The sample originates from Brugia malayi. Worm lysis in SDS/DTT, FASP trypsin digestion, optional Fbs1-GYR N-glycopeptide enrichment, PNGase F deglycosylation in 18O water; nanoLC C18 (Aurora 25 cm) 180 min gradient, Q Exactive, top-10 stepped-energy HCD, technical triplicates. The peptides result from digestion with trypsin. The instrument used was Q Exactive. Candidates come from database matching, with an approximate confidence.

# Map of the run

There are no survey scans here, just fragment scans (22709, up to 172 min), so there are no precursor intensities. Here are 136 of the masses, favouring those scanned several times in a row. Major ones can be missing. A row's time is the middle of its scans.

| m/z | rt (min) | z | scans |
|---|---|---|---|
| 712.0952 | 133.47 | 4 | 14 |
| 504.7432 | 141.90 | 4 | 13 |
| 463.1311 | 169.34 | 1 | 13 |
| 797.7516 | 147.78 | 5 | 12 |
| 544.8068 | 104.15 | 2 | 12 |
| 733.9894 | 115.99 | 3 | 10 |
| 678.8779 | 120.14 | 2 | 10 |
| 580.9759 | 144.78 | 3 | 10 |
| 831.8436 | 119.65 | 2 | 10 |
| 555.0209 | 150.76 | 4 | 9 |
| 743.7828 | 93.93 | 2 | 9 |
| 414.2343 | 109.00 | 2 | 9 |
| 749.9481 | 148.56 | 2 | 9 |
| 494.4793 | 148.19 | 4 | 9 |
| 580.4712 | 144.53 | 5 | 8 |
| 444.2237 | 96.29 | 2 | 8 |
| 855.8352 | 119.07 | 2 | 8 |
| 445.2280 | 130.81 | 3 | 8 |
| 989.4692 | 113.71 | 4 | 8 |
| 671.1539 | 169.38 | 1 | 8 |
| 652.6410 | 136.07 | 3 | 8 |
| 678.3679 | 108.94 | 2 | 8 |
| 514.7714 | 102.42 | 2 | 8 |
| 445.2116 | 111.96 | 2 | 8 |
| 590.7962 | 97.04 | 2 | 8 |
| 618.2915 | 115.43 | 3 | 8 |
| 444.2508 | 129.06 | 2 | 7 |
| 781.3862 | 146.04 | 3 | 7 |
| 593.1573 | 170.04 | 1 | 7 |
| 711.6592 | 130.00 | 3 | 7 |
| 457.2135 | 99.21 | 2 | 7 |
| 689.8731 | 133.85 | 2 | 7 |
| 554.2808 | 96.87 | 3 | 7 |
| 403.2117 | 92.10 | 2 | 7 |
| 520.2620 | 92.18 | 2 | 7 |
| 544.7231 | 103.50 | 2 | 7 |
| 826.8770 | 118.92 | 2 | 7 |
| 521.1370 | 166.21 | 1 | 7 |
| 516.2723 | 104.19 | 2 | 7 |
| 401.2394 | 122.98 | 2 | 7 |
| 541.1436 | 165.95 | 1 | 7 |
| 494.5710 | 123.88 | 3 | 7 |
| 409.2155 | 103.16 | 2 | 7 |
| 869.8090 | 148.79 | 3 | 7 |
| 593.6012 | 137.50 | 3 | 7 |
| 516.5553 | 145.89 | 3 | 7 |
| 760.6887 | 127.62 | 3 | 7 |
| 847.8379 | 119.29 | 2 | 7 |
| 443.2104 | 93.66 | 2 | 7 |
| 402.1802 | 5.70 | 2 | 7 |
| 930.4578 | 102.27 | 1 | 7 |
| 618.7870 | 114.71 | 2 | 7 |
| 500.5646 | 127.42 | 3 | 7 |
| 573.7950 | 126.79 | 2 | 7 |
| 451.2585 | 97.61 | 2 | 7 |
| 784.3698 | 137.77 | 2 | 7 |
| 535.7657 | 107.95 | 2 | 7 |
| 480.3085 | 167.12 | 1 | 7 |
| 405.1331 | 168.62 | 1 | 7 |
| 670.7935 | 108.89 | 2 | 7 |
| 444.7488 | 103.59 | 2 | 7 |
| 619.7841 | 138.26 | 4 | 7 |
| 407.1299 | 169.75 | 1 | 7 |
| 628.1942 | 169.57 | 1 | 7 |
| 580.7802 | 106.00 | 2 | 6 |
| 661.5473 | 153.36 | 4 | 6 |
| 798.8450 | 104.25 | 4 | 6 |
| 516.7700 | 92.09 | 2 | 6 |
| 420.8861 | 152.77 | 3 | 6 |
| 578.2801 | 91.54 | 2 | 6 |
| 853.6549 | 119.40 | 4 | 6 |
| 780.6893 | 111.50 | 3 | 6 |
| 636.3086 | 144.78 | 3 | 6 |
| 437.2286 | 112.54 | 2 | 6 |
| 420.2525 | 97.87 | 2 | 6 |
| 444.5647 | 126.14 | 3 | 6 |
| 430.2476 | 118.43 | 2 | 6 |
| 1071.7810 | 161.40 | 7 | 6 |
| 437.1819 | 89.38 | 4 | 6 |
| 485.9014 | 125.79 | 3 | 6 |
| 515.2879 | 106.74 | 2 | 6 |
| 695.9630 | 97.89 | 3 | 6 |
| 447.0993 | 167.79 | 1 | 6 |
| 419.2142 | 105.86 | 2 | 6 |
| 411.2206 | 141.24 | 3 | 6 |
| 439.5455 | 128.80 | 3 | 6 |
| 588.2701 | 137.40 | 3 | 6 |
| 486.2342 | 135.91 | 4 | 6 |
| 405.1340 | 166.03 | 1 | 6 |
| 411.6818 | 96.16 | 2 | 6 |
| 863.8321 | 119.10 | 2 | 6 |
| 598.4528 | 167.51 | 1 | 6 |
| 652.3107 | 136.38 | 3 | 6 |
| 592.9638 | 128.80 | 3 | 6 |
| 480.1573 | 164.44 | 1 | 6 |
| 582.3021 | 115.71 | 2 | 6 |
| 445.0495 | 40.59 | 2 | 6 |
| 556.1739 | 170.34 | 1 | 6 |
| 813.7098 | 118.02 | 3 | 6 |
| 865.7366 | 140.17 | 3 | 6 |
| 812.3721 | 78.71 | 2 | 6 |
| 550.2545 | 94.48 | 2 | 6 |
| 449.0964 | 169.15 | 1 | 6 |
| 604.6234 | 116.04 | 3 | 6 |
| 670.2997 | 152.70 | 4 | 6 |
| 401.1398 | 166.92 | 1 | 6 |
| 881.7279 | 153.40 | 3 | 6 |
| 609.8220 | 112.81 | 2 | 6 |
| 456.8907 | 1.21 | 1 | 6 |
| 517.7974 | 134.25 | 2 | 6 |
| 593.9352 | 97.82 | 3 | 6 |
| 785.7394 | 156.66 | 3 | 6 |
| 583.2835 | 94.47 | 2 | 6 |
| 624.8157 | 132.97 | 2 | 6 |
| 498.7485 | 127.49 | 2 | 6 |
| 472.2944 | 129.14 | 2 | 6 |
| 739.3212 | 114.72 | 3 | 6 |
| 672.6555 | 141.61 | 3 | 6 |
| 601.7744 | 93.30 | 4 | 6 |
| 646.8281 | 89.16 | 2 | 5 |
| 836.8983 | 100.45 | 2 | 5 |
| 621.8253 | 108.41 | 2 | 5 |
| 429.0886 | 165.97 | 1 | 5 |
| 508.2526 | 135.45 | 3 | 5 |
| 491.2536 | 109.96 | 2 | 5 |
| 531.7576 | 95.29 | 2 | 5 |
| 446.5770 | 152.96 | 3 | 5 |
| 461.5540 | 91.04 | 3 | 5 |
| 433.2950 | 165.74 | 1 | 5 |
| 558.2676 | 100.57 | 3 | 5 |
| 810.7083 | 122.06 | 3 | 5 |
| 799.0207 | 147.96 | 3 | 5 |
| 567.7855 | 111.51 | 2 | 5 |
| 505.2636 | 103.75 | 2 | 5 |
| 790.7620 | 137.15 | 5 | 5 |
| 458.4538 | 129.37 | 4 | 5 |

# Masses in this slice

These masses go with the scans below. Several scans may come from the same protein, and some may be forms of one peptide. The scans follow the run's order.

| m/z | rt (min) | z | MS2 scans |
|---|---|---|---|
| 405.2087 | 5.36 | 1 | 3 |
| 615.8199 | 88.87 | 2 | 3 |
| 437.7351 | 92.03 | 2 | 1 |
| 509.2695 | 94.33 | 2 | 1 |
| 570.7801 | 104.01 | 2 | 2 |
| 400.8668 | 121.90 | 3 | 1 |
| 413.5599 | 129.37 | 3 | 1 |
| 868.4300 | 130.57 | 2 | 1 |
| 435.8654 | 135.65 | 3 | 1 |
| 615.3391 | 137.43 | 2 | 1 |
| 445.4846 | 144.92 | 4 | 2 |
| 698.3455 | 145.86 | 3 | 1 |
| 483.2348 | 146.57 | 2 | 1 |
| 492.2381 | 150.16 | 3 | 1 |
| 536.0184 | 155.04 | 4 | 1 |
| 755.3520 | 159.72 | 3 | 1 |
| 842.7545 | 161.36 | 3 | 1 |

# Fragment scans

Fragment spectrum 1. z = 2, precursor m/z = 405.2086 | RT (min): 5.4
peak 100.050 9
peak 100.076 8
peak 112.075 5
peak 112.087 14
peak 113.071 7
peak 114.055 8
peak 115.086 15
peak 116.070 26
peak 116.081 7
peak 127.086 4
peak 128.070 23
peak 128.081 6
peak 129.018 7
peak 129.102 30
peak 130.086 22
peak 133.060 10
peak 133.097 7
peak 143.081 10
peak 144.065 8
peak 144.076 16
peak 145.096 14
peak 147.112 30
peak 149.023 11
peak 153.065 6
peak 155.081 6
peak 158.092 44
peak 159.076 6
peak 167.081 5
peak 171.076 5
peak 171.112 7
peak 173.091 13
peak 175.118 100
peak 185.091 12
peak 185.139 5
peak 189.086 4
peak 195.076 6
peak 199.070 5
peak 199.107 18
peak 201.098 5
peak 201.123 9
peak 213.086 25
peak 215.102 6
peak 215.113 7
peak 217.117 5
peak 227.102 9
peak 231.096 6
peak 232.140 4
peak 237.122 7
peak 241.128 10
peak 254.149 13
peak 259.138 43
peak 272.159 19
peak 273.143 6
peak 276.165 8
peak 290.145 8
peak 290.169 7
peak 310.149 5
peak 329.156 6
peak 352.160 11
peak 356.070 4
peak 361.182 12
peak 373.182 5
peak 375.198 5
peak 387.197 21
Ions assigned: no ion series assigned
Rank 1: unknown

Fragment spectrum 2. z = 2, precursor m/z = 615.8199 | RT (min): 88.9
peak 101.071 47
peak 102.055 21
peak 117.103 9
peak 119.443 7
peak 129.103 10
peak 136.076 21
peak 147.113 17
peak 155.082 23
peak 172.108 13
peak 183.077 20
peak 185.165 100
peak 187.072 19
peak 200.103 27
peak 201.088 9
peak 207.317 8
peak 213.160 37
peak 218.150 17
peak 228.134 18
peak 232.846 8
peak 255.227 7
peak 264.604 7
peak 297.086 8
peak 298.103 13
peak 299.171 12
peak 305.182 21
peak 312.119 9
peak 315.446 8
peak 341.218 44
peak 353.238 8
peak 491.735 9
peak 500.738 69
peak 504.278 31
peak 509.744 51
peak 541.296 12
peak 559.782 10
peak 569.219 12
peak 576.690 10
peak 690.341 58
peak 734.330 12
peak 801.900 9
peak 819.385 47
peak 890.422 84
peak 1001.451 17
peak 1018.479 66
Ions assigned:
147.113  y1
218.150  y2
305.182  y3
504.278  y5
690.341  y7
819.385  y8
890.422  y9
1018.479  y10
509.744  y10²⁺
213.160  b2
341.218  b3
541.296  b5
129.103  y1-H2O
1001.451  y10-NH3
500.738  y10-H2O²⁺
185.165  a2
172.108  QA-CO internal
183.077  AE-H2O internal
187.072  EG internal
200.103  QA internal
201.088  AE internal
228.134  VQ internal
299.171  VQA internal
101.071  immonium Q
102.055  immonium E
Rank 1: IVQAEGEAQSAK (0.99)
Protein: Prohibitin (bma-phb-2, A0A0K0IZY5)

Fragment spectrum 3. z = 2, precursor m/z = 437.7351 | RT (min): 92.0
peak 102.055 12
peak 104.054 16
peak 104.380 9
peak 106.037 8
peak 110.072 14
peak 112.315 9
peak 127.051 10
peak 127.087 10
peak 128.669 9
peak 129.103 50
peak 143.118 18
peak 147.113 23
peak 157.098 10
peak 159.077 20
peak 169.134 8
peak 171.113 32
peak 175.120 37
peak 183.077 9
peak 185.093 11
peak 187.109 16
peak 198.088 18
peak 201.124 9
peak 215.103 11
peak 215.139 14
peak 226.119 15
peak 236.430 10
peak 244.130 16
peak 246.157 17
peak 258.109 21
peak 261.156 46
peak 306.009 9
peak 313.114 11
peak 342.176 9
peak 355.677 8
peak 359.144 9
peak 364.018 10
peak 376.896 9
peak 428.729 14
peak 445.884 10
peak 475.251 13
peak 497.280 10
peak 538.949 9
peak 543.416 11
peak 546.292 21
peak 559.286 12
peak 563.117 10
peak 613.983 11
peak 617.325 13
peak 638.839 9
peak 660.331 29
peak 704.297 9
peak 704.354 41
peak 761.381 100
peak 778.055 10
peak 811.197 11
Ions assigned:
147.113  y1
261.156  y2
475.251  y4
546.292  y5
617.325  y6
704.354  y7
761.381  y8
171.113  b2
129.103  y1-H2O
244.130  y2-NH3
143.118  a2
428.729  p-H2O²⁺
258.109  AAD internal
Rank 1: IGSAADVNK (0.99)
Protein: BMA-MAG-1 (Bma-mag-1, A0A0K0JID9)

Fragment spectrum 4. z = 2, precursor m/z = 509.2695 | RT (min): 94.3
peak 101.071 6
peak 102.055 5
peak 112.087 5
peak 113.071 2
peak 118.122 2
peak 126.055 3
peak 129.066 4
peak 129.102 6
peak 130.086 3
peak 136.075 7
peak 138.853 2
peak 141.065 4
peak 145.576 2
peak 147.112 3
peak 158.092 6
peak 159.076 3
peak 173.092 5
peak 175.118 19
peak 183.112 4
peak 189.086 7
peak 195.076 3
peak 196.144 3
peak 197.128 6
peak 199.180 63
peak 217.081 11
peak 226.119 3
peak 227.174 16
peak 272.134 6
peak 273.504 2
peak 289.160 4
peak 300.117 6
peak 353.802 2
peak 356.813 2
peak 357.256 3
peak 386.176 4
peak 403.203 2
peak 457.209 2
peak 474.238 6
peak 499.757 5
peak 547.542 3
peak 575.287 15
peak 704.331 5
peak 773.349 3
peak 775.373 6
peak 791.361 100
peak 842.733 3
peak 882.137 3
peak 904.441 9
Ions assigned:
175.118  y1
289.160  y2
403.203  y3
474.238  y4
575.287  y5
704.331  y6
791.361  y7
904.441  y8
227.174  b2
158.092  y1-NH3
272.134  y2-NH3
386.176  y3-NH3
457.209  y4-NH3
773.349  y7-H2O
199.180  a2
173.092  TA internal
189.086  SE-CO internal
217.081  SE internal
102.055  immonium E
112.087  immonium R-NH3
Rank 1: IISETANNR (0.99)
Protein: Prohibitin (bma-phb-2, A0A0K0IZY5)

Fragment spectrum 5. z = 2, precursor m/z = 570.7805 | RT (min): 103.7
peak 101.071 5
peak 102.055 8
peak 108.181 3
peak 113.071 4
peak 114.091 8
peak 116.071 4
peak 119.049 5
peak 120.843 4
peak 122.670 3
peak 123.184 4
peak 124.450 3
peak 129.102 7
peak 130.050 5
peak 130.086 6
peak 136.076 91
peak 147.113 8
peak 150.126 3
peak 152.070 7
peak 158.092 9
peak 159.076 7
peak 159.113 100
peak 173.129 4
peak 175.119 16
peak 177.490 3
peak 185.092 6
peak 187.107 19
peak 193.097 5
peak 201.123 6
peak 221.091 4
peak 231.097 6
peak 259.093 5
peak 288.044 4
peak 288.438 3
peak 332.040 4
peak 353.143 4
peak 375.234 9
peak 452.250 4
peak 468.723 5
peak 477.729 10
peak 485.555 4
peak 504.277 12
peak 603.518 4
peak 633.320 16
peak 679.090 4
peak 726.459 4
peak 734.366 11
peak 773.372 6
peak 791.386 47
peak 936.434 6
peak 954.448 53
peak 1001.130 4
Ions assigned:
175.119  y1
375.234  y3
504.277  y4
633.320  y5
734.366  y6
791.386  y7
954.448  y8
477.729  y8²⁺
187.107  b2
158.092  y1-NH3
773.372  y7-H2O
936.434  y8-H2O
468.723  y8-H2O²⁺
159.113  a2
159.076  GT internal
173.129  TV-CO internal
193.097  YG-CO internal
201.123  TV internal
221.091  YG internal
231.097  TE internal
259.093  EE internal
102.055  immonium E
136.076  immonium Y
Rank 1: SVYGTEETVR (0.99)
Protein: BMA-UCR-1 (bma-ucr-1, A0A0K0JET7)

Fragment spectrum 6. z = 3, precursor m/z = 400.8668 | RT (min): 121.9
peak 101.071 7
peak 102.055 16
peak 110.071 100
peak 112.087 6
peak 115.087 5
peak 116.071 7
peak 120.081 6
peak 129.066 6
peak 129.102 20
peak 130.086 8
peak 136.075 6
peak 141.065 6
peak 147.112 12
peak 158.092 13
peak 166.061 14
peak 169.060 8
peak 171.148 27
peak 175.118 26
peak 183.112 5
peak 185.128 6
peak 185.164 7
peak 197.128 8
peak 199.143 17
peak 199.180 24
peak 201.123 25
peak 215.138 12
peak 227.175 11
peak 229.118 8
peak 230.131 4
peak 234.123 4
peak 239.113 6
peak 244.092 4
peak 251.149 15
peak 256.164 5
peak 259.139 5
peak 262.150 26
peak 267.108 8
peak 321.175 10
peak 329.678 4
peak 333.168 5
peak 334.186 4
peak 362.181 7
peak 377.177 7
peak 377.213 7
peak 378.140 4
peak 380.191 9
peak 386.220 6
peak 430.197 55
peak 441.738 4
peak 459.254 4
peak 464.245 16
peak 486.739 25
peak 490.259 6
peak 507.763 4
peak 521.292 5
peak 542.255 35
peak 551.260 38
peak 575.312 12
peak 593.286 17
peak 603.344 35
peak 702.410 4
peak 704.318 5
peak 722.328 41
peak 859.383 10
Ions assigned:
175.118  y1
377.213  y3
464.245  y4
593.286  y5
722.328  y6
859.383  y7
430.197  y7²⁺
486.739  y8²⁺
551.260  y9²⁺
229.118  b2
158.092  y1-NH3
259.139  y2-NH3
704.318  y6-H2O
542.255  y9-H2O²⁺
201.123  a2
239.113  HE-CO internal
251.149  IH internal
267.108  HE internal
362.181  EIH-H2O internal
380.191  EIH internal
102.055  immonium E
110.071  immonium H
112.087  immonium R-NH3
Rank 1: VEIHEESTTR (0.99)
Protein: Bm6386, isoform a (bma-npp-25, A0A0H5SA78)

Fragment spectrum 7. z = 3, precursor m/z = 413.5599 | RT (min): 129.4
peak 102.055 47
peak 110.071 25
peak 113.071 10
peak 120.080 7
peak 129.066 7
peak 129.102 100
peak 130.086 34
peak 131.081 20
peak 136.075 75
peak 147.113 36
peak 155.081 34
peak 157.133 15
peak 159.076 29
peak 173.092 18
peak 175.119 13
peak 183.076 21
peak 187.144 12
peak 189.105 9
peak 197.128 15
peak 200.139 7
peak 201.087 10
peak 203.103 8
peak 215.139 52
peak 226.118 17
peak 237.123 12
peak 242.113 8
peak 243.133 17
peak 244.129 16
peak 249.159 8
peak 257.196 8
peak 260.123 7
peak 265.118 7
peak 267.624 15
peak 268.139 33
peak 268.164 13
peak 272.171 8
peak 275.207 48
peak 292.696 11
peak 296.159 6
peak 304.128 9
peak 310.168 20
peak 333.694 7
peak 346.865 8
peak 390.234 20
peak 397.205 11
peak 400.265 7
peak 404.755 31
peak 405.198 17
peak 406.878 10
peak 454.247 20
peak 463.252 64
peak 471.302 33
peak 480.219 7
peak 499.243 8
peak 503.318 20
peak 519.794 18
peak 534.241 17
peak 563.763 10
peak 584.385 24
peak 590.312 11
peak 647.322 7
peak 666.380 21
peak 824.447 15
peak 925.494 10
Ions assigned:
147.113  y1
275.207  y2
390.234  y3
503.318  y4
666.380  y5
333.694  y5²⁺
824.447  y7
925.494  y8
463.252  y8²⁺
519.794  y9²⁺
346.865  y9³⁺
201.087  b2
129.102  y1-H2O
130.086  y1-NH3
257.196  y2-H2O
454.247  y8-H2O²⁺
183.076  b2-H2O
296.159  b3-H2O
397.205  b4-H2O
102.055  a1
173.092  a2
242.113  TGT-H2O internal
260.123  TGT internal
136.075  immonium Y
Rank 1: EAITGTYIDKK (0.99)
Protein: Small ribosomal subunit protein uS17 (bma-rps-11, A0A0J9XUF9)

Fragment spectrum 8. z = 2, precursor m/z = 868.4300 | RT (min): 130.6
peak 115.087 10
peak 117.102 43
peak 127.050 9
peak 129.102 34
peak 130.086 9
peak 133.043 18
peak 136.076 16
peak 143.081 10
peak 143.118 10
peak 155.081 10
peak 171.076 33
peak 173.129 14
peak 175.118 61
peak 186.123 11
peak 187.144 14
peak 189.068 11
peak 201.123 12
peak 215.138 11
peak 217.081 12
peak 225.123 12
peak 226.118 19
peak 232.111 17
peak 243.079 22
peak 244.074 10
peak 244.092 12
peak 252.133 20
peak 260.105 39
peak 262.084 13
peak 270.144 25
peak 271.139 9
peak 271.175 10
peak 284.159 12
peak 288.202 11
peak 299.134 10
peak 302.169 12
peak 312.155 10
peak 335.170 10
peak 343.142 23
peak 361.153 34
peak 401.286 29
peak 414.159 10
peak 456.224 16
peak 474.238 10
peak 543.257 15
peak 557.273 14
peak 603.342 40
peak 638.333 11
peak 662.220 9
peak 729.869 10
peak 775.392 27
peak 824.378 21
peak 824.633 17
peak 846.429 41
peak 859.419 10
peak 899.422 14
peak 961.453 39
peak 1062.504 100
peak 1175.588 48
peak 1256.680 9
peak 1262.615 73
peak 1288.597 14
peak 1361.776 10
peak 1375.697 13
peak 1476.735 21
Ions assigned:
175.118  y1
288.202  y2
401.286  y3
603.342  y5
846.429  y8
1062.504  y10
1175.588  y11
1262.615  y12
1375.697  y13
1476.735  y14
260.105  b2
361.153  b3
474.238  b4
775.392  b7
961.453  b9
271.175  y2-NH3
729.869  y14-H2O²⁺
343.142  b3-H2O
456.224  b4-H2O
543.257  b5-H2O
232.111  a2
859.419  p-H2O²⁺
173.129  LS-CO internal
187.144  TL-CO internal
201.123  LS internal
215.138  TL internal
217.081  TD internal
244.074  C[+57.0215]T-H2O internal
244.092  DAG internal
262.084  C[+57.0215]T internal
284.159  TLS-H2O internal
302.169  TLS internal
133.043  immonium C(cam)
Rank 1: VC[+57.0215]TLSITDAGDSDIIR (0.99)
Protein: Large ribosomal subunit protein eL30 (bma-rpl-30, A0A4E9EXJ4)

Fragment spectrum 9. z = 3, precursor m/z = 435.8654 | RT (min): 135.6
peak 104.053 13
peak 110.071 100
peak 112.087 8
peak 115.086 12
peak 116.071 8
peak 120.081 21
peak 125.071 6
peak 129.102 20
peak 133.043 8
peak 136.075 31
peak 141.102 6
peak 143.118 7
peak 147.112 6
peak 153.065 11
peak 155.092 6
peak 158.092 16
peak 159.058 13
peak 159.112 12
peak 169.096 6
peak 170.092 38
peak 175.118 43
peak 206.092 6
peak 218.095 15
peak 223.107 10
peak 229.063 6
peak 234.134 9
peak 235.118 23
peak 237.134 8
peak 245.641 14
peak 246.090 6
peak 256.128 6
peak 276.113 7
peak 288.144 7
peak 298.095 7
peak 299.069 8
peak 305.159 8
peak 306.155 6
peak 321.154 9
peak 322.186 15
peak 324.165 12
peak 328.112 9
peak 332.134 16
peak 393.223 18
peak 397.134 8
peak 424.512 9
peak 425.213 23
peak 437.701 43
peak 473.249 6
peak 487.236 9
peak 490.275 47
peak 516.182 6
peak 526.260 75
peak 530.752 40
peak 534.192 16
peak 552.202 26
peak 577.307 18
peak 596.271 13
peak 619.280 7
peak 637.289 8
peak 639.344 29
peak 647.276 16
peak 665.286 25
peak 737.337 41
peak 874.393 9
Ions assigned:
175.118  y1
322.186  y2
393.223  y3
490.275  y4
245.641  y4²⁺
577.307  y5
737.337  y6
874.393  y7
437.701  y7²⁺
487.236  y8²⁺
530.752  y9²⁺
596.271  y10²⁺
246.090  b2
158.092  y1-NH3
305.159  y2-NH3
473.249  y4-NH3
229.063  b2-NH3
218.095  a2
141.102  PA-CO internal
169.096  PA internal
237.134  VH internal
256.128  SPA internal
298.095  HC[+57.0215] internal
306.155  SVH-H2O internal
324.165  SVH internal
104.053  immonium M
110.071  immonium H
112.087  immonium R-NH3
120.081  immonium F
133.043  immonium C(cam)
Rank 1: NMSVHC[+57.0215]SPAFR (0.99)
Protein: Small ribosomal subunit protein uS17 (bma-rps-11, A0A0J9XUF9)
Looks chimeric with: HPDDSIITSYR, charge 3, m/z 435.21; its peaks: b2 235.118, y3 425.213, y4 526.260, b5 552.202, y5 639.344, b6 665.286

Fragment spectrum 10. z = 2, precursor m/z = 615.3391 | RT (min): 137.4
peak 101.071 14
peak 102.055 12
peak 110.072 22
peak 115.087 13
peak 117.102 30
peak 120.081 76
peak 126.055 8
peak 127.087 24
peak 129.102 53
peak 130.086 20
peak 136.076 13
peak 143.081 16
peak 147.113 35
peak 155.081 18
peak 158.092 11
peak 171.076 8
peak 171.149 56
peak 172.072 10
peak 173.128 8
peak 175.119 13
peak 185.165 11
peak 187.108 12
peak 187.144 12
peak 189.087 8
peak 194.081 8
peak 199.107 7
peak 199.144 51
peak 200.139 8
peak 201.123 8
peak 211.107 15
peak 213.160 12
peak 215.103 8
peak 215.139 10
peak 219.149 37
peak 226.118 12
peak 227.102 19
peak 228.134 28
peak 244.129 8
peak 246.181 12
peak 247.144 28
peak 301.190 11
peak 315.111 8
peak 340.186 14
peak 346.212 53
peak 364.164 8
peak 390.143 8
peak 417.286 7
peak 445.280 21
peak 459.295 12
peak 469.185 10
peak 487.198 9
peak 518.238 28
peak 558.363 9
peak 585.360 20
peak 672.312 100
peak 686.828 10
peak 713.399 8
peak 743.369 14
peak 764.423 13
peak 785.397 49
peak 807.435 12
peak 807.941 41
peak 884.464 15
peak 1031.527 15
Ions assigned:
147.113  y1
364.164  y3
518.238  y5
672.312  y7
785.397  y8
884.464  y9
1031.527  y10
199.144  b2
346.212  b3
445.280  b4
558.363  b5
129.102  y1-H2O
130.086  y1-NH3
187.108  y2-NH3
171.149  a2
417.286  a4
127.087  GP-CO internal
155.081  GP internal
185.165  VL-CO internal
213.160  VL internal
219.149  VF-CO internal
247.144  VF internal
315.111  PGC[+57.0215] internal
459.295  VFVL internal
469.185  PPGC[+57.0215]G internal
120.081  immonium F
Rank 1: VVFVLGPPGC[+57.0215]GK (0.99)
Protein: UMP-CMP kinase (Bm3965, A0A7I4KHF0)

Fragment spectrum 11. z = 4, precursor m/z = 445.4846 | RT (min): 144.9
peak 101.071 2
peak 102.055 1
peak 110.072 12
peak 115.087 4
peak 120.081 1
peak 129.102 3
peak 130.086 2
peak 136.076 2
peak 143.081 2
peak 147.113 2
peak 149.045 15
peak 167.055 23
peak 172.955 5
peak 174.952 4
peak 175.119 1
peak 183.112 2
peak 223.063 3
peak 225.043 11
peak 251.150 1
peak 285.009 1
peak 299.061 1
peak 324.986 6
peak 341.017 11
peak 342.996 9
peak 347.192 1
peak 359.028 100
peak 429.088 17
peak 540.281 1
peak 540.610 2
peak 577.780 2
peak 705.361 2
Ions assigned:
147.113  y1
347.192  y3
577.780  y9²⁺
705.361  y12²⁺
143.081  b2
129.102  y1-H2O
130.086  y1-NH3
115.087  a2
101.071  immonium Q
102.055  immonium E
110.072  immonium H
136.076  immonium Y
Rank 1: AAQVAAIHYEQHIAEK (0.90)
Protein: BMA-ERL-1 (Bma-erl-1, A0A0J9Y9B3)

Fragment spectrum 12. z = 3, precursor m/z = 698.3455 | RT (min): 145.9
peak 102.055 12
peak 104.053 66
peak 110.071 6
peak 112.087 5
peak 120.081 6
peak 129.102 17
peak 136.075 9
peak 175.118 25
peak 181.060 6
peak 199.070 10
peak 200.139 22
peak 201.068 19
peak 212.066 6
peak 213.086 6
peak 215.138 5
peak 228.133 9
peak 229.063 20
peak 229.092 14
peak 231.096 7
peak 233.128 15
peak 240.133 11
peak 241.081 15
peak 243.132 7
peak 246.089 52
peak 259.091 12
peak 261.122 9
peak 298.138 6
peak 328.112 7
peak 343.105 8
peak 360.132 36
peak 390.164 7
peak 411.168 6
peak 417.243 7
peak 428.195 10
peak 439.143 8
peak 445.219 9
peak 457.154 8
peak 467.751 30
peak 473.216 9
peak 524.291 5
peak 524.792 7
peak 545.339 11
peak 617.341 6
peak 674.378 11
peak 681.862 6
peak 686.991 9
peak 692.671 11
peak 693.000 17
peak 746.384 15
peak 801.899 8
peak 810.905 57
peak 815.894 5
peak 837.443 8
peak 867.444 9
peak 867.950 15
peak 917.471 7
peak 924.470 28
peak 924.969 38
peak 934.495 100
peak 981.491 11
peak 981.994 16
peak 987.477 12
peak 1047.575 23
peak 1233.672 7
Ions assigned:
175.118  y1
417.243  y3
545.339  y4
674.378  y5
837.443  y6
934.495  y7
467.751  y7²⁺
1047.575  y8
524.291  y8²⁺
1233.672  y10
617.341  y10²⁺
681.862  y11²⁺
746.384  y12²⁺
810.905  y13²⁺
867.444  y14²⁺
924.470  y15²⁺
981.491  y16²⁺
246.089  b2
360.132  b3
473.216  b4
917.471  y7-NH3
801.899  y13-H2O²⁺
229.063  b2-NH3
343.105  b3-NH3
445.219  a4
692.671  p-NH3³⁺
200.139  NI-CO internal
215.138  IE-CO internal
228.133  NI internal
229.092  NN internal
231.096  EE-CO internal
233.128  PY-CO internal
241.081  EE-H2O internal
243.132  IE internal
259.091  EE internal
261.122  PY internal
390.164  PYE internal
102.055  immonium E
104.053  immonium M
112.087  immonium R-NH3
136.075  immonium Y
693.000  p-NH3³⁺ iso1
867.950  y14²⁺ iso1
924.969  y15²⁺ iso1
981.994  y16²⁺ iso1
Rank 1: MNNIEEESVLPYEKLER (0.99)
Protein: Aconitate hydratase, mitochondrial (bma-aco-2.5, A0A0J9Y9D6)

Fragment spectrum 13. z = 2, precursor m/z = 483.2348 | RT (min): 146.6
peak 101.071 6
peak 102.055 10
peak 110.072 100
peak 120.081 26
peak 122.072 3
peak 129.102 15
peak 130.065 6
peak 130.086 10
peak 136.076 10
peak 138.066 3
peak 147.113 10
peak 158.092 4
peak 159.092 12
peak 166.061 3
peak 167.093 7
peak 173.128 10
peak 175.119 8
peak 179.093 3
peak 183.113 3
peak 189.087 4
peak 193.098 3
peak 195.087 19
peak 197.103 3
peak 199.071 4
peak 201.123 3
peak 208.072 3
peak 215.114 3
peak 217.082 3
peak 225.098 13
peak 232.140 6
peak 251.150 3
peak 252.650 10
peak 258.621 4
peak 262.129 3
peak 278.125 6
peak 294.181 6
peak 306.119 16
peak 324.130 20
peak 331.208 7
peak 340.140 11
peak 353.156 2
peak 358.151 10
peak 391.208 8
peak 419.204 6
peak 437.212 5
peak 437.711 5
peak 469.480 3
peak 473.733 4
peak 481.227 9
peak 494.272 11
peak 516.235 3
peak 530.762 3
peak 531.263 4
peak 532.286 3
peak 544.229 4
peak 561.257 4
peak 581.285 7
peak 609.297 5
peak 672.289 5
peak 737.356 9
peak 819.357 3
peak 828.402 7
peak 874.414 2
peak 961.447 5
Ions assigned:
147.113  y1
294.181  y2
828.402  y6
195.087  b2
358.151  b3
544.229  b4
672.289  b5
819.357  b6
129.102  y1-H2O
130.086  y1-NH3
340.140  b3-H2O
167.093  a2
516.235  a4
101.071  immonium Q
110.072  immonium H
120.081  immonium F
136.076  immonium Y
159.092  immonium W
Rank 1: HGYWQFK (0.99)
Protein: ShTK domain containing protein (Bma-asp-4, A0A4E9FEQ9)
Looks chimeric with: EGHIISETVSHQDYVGR, charge 4, m/z 482.49; its peaks: y1 175.119, y2 232.140, b3 324.130, y3 331.208, b4 437.212, y4 494.272, y5 609.297, y6 737.356, y7 874.414, y8 961.447

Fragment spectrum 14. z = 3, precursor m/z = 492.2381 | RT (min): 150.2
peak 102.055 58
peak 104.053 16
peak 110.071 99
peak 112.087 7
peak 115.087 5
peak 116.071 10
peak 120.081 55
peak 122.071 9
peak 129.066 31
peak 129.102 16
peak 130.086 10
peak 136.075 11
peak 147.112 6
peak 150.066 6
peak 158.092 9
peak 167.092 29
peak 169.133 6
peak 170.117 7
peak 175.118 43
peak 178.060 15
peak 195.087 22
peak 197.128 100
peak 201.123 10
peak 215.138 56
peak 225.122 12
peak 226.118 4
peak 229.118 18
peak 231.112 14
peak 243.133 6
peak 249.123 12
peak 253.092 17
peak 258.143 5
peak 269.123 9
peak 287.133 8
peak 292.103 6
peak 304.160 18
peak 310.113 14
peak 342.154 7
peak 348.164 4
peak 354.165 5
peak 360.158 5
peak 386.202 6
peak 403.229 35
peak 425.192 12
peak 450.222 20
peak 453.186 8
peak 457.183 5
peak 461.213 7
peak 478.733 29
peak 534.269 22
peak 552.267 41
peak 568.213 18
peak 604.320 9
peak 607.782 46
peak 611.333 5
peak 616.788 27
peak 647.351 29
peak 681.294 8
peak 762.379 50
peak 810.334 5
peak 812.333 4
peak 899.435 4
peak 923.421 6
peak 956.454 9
Ions assigned:
175.118  y1
304.160  y2
403.229  y3
534.269  y4
647.351  y5
762.379  y6
899.435  y7
450.222  y7²⁺
956.454  y8
478.733  y8²⁺
552.267  y9²⁺
616.788  y10²⁺
243.133  b2
158.092  y1-NH3
287.133  y2-NH3
386.202  y3-NH3
607.782  y10-H2O²⁺
225.122  b2-H2O
354.165  b3-H2O
810.334  b7-H2O
923.421  b8-H2O
102.055  a1
215.138  a2
167.092  GH-CO internal
195.087  GH internal
201.123  DL-CO internal
229.118  DL internal
253.092  HD internal
310.113  GHD internal
342.154  FGH internal
360.158  DLM internal
457.183  FGHD internal
104.053  immonium M
110.071  immonium H
112.087  immonium R-NH3
120.081  immonium F
Rank 1: EIEFGHDLMVER (0.99)
Protein: Bm10411 (Bm10411, A0A0K0IN57)

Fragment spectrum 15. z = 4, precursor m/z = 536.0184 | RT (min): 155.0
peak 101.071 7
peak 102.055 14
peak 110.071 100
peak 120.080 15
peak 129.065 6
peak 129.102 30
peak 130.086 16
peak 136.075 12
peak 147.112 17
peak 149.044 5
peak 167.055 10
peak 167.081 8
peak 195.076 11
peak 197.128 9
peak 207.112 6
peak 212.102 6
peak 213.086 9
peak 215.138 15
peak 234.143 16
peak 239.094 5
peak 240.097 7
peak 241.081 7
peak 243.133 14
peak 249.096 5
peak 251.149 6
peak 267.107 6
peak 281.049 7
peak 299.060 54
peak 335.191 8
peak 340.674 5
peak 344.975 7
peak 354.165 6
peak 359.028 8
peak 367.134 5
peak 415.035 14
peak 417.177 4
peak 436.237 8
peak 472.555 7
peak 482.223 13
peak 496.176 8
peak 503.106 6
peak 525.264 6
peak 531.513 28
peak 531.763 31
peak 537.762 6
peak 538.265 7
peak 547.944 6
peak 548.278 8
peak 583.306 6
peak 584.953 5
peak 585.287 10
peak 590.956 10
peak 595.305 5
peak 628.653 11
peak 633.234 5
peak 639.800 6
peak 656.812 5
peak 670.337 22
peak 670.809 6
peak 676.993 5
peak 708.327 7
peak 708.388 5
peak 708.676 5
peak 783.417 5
Ions assigned:
147.112  y1
234.143  y2
335.191  y3
436.237  y4
583.306  y5
670.337  y6
783.417  y7
525.264  y9²⁺
639.800  y11²⁺
708.327  y12²⁺
472.555  y12³⁺
547.944  y14³⁺
590.956  y15³⁺
628.653  y16³⁺
129.102  y1-H2O
130.086  y1-NH3
240.097  b2-H2O
241.081  b2-NH3
354.165  b3-NH3
482.223  b4-H2O
595.305  b5-H2O
708.388  b6-H2O
537.762  b9-H2O²⁺
670.809  b11-H2O²⁺
101.071  a1
531.513  p-H2O⁴⁺
531.763  p-NH3⁴⁺
215.138  EL-CO internal
243.133  EL internal
249.096  EH-H2O internal
251.149  LH internal
267.107  EH internal
367.134  HND internal
496.176  HNDE internal
102.055  immonium E
110.071  immonium H
120.080  immonium F
538.265  b9-H2O²⁺ iso1
548.278  y14³⁺ iso1
Rank 1: QELEILHNDEHISFTTSK (0.99)
Protein: BMA-MAG-1 (Bma-mag-1, A0A0K0JID9)

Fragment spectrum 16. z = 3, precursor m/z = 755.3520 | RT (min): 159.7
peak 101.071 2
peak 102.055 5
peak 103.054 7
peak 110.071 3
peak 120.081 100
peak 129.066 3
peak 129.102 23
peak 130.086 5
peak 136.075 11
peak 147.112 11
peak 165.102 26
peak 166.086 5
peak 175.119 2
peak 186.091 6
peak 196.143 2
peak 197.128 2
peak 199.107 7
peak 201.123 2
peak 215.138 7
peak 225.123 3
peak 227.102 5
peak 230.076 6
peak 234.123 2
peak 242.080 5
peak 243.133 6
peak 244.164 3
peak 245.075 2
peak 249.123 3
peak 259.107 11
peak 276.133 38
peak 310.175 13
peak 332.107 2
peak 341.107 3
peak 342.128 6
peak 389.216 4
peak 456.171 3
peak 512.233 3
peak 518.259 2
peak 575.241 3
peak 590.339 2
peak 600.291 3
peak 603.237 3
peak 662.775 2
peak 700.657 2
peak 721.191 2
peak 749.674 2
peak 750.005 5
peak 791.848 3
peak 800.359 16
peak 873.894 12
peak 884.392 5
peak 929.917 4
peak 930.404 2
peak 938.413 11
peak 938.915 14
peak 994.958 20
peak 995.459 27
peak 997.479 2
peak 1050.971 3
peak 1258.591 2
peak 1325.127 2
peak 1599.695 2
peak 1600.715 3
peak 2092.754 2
Ions assigned:
147.112  y1
310.175  y2
512.233  y4
884.392  y7
997.479  y8
1258.591  y10
800.359  y13²⁺
873.894  y14²⁺
938.413  y15²⁺
994.958  y16²⁺
276.133  b2
389.216  b3
518.259  b4
129.102  y1-H2O
130.086  y1-NH3
791.848  y13-NH3²⁺
259.107  b2-NH3
749.674  p-NH3³⁺
199.107  PE-CO internal
215.138  IE-CO internal
225.123  IE-H2O internal
227.102  PE internal
230.076  DN internal
243.133  IE internal
245.075  ED internal
332.107  DES internal
342.128  PED internal
456.171  PEDN internal
603.237  PEDNF internal
101.071  immonium Q
102.055  immonium E
120.081  immonium F
136.075  immonium Y
750.005  p-NH3³⁺ iso1
938.915  y15²⁺ iso1
995.459  y16²⁺ iso1
Rank 1: FQIEFPEDNFLKDESDYK (0.99)
Protein: DnaJ protein, putative (Bma-dnj-19, A0A4E9FHB4)

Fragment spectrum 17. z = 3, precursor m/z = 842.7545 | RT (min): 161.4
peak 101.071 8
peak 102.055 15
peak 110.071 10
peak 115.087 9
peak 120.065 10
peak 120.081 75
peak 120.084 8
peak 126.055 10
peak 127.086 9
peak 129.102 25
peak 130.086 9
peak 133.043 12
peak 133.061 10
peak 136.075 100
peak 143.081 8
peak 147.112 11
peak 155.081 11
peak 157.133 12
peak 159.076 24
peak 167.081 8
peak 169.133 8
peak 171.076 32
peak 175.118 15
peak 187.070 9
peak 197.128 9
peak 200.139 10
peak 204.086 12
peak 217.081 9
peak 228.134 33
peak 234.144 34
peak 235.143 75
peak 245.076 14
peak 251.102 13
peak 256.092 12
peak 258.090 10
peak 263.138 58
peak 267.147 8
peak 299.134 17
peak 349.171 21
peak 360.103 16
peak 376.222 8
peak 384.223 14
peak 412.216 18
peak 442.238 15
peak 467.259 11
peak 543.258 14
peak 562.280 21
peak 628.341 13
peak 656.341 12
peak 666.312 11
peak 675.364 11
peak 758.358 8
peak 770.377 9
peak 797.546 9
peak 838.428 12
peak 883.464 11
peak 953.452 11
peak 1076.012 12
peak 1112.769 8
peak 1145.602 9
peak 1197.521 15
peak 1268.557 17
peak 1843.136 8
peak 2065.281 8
Ions assigned:
147.112  y1
234.144  y2
349.171  y3
562.280  y5
675.364  y6
838.428  y7
953.452  y8
1197.521  y10
1268.557  y11
1076.012  y20²⁺
263.138  b2
376.222  b3
1145.602  b11
129.102  y1-H2O
130.086  y1-NH3
656.341  b7-H2O
235.143  a2
159.076  AD-CO internal
187.070  AD internal
200.139  LN-CO internal
217.081  DE-CO internal
228.134  LN internal
245.076  DE internal
299.134  PSGG internal
360.103  DED internal
412.216  PSGGL internal
543.258  PSGGLM internal
102.055  immonium E
136.075  immonium Y
Rank 1: VYLPSGGLMLNIADEDYLNVDSK (0.99)
Protein: Prohibitin (bma-phb-2, A0A0K0IZY5)

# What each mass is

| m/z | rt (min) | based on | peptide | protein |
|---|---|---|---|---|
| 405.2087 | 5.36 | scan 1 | unlabelled | - |
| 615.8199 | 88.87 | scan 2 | IVQAEGEAQSAK | bma-phb-2 |
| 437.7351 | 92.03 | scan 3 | IGSAADVNK | Bma-mag-1 |
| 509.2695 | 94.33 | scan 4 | IISETANNR | bma-phb-2 |
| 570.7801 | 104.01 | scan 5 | SVYGTEETVR | bma-ucr-1 |
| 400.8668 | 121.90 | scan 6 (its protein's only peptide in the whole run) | VEIHEESTTR | bma-npp-25 (rests on one peptide) |
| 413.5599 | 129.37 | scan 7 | EAITGTYIDKK | bma-rps-11 |
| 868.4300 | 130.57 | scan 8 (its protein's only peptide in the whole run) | VC[+57.0215]TLSITDAGDSDIIR | bma-rpl-30 (rests on one peptide) |
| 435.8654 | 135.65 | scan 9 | NMSVHC[+57.0215]SPAFR | bma-rps-11 |
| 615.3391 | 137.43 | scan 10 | VVFVLGPPGC[+57.0215]GK | UMP-CMP kinase (A0A7I4KHF0) |
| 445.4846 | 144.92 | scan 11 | AAQVAAIHYEQHIAEK | Bma-erl-1 |
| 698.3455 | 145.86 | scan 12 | MNNIEEESVLPYEKLER | bma-aco-2.5 |
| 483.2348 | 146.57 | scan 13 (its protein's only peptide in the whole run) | HGYWQFK | Bma-asp-4 (rests on one peptide) |
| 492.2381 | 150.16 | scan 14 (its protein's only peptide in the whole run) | EIEFGHDLMVER | Bm10411 (A0A0K0IN57) (rests on one peptide) |
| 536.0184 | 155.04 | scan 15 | QELEILHNDEHISFTTSK | Bma-mag-1 |
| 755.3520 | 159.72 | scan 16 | FQIEFPEDNFLKDESDYK | Bma-dnj-19 |
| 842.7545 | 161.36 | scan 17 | VYLPSGGLMLNIADEDYLNVDSK | bma-phb-2 |

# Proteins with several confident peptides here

- Scans 2, 4 and 17: 3 peptides of Prohibitin (bma-phb-2, A0A0K0IZY5). These scans cover residues 217-228 and 255-286 of its 291 residues.
- Scans 3 and 15: 2 peptides of BMA-MAG-1 (Bma-mag-1, A0A0K0JID9). These scans cover residues 90-116 of its 150 residues.
- Scans 7 and 9: 2 peptides of Small ribosomal subunit protein uS17 (bma-rps-11, A0A0J9XUF9). These scans cover residues 49-59 and 108-118 of its 158 residues.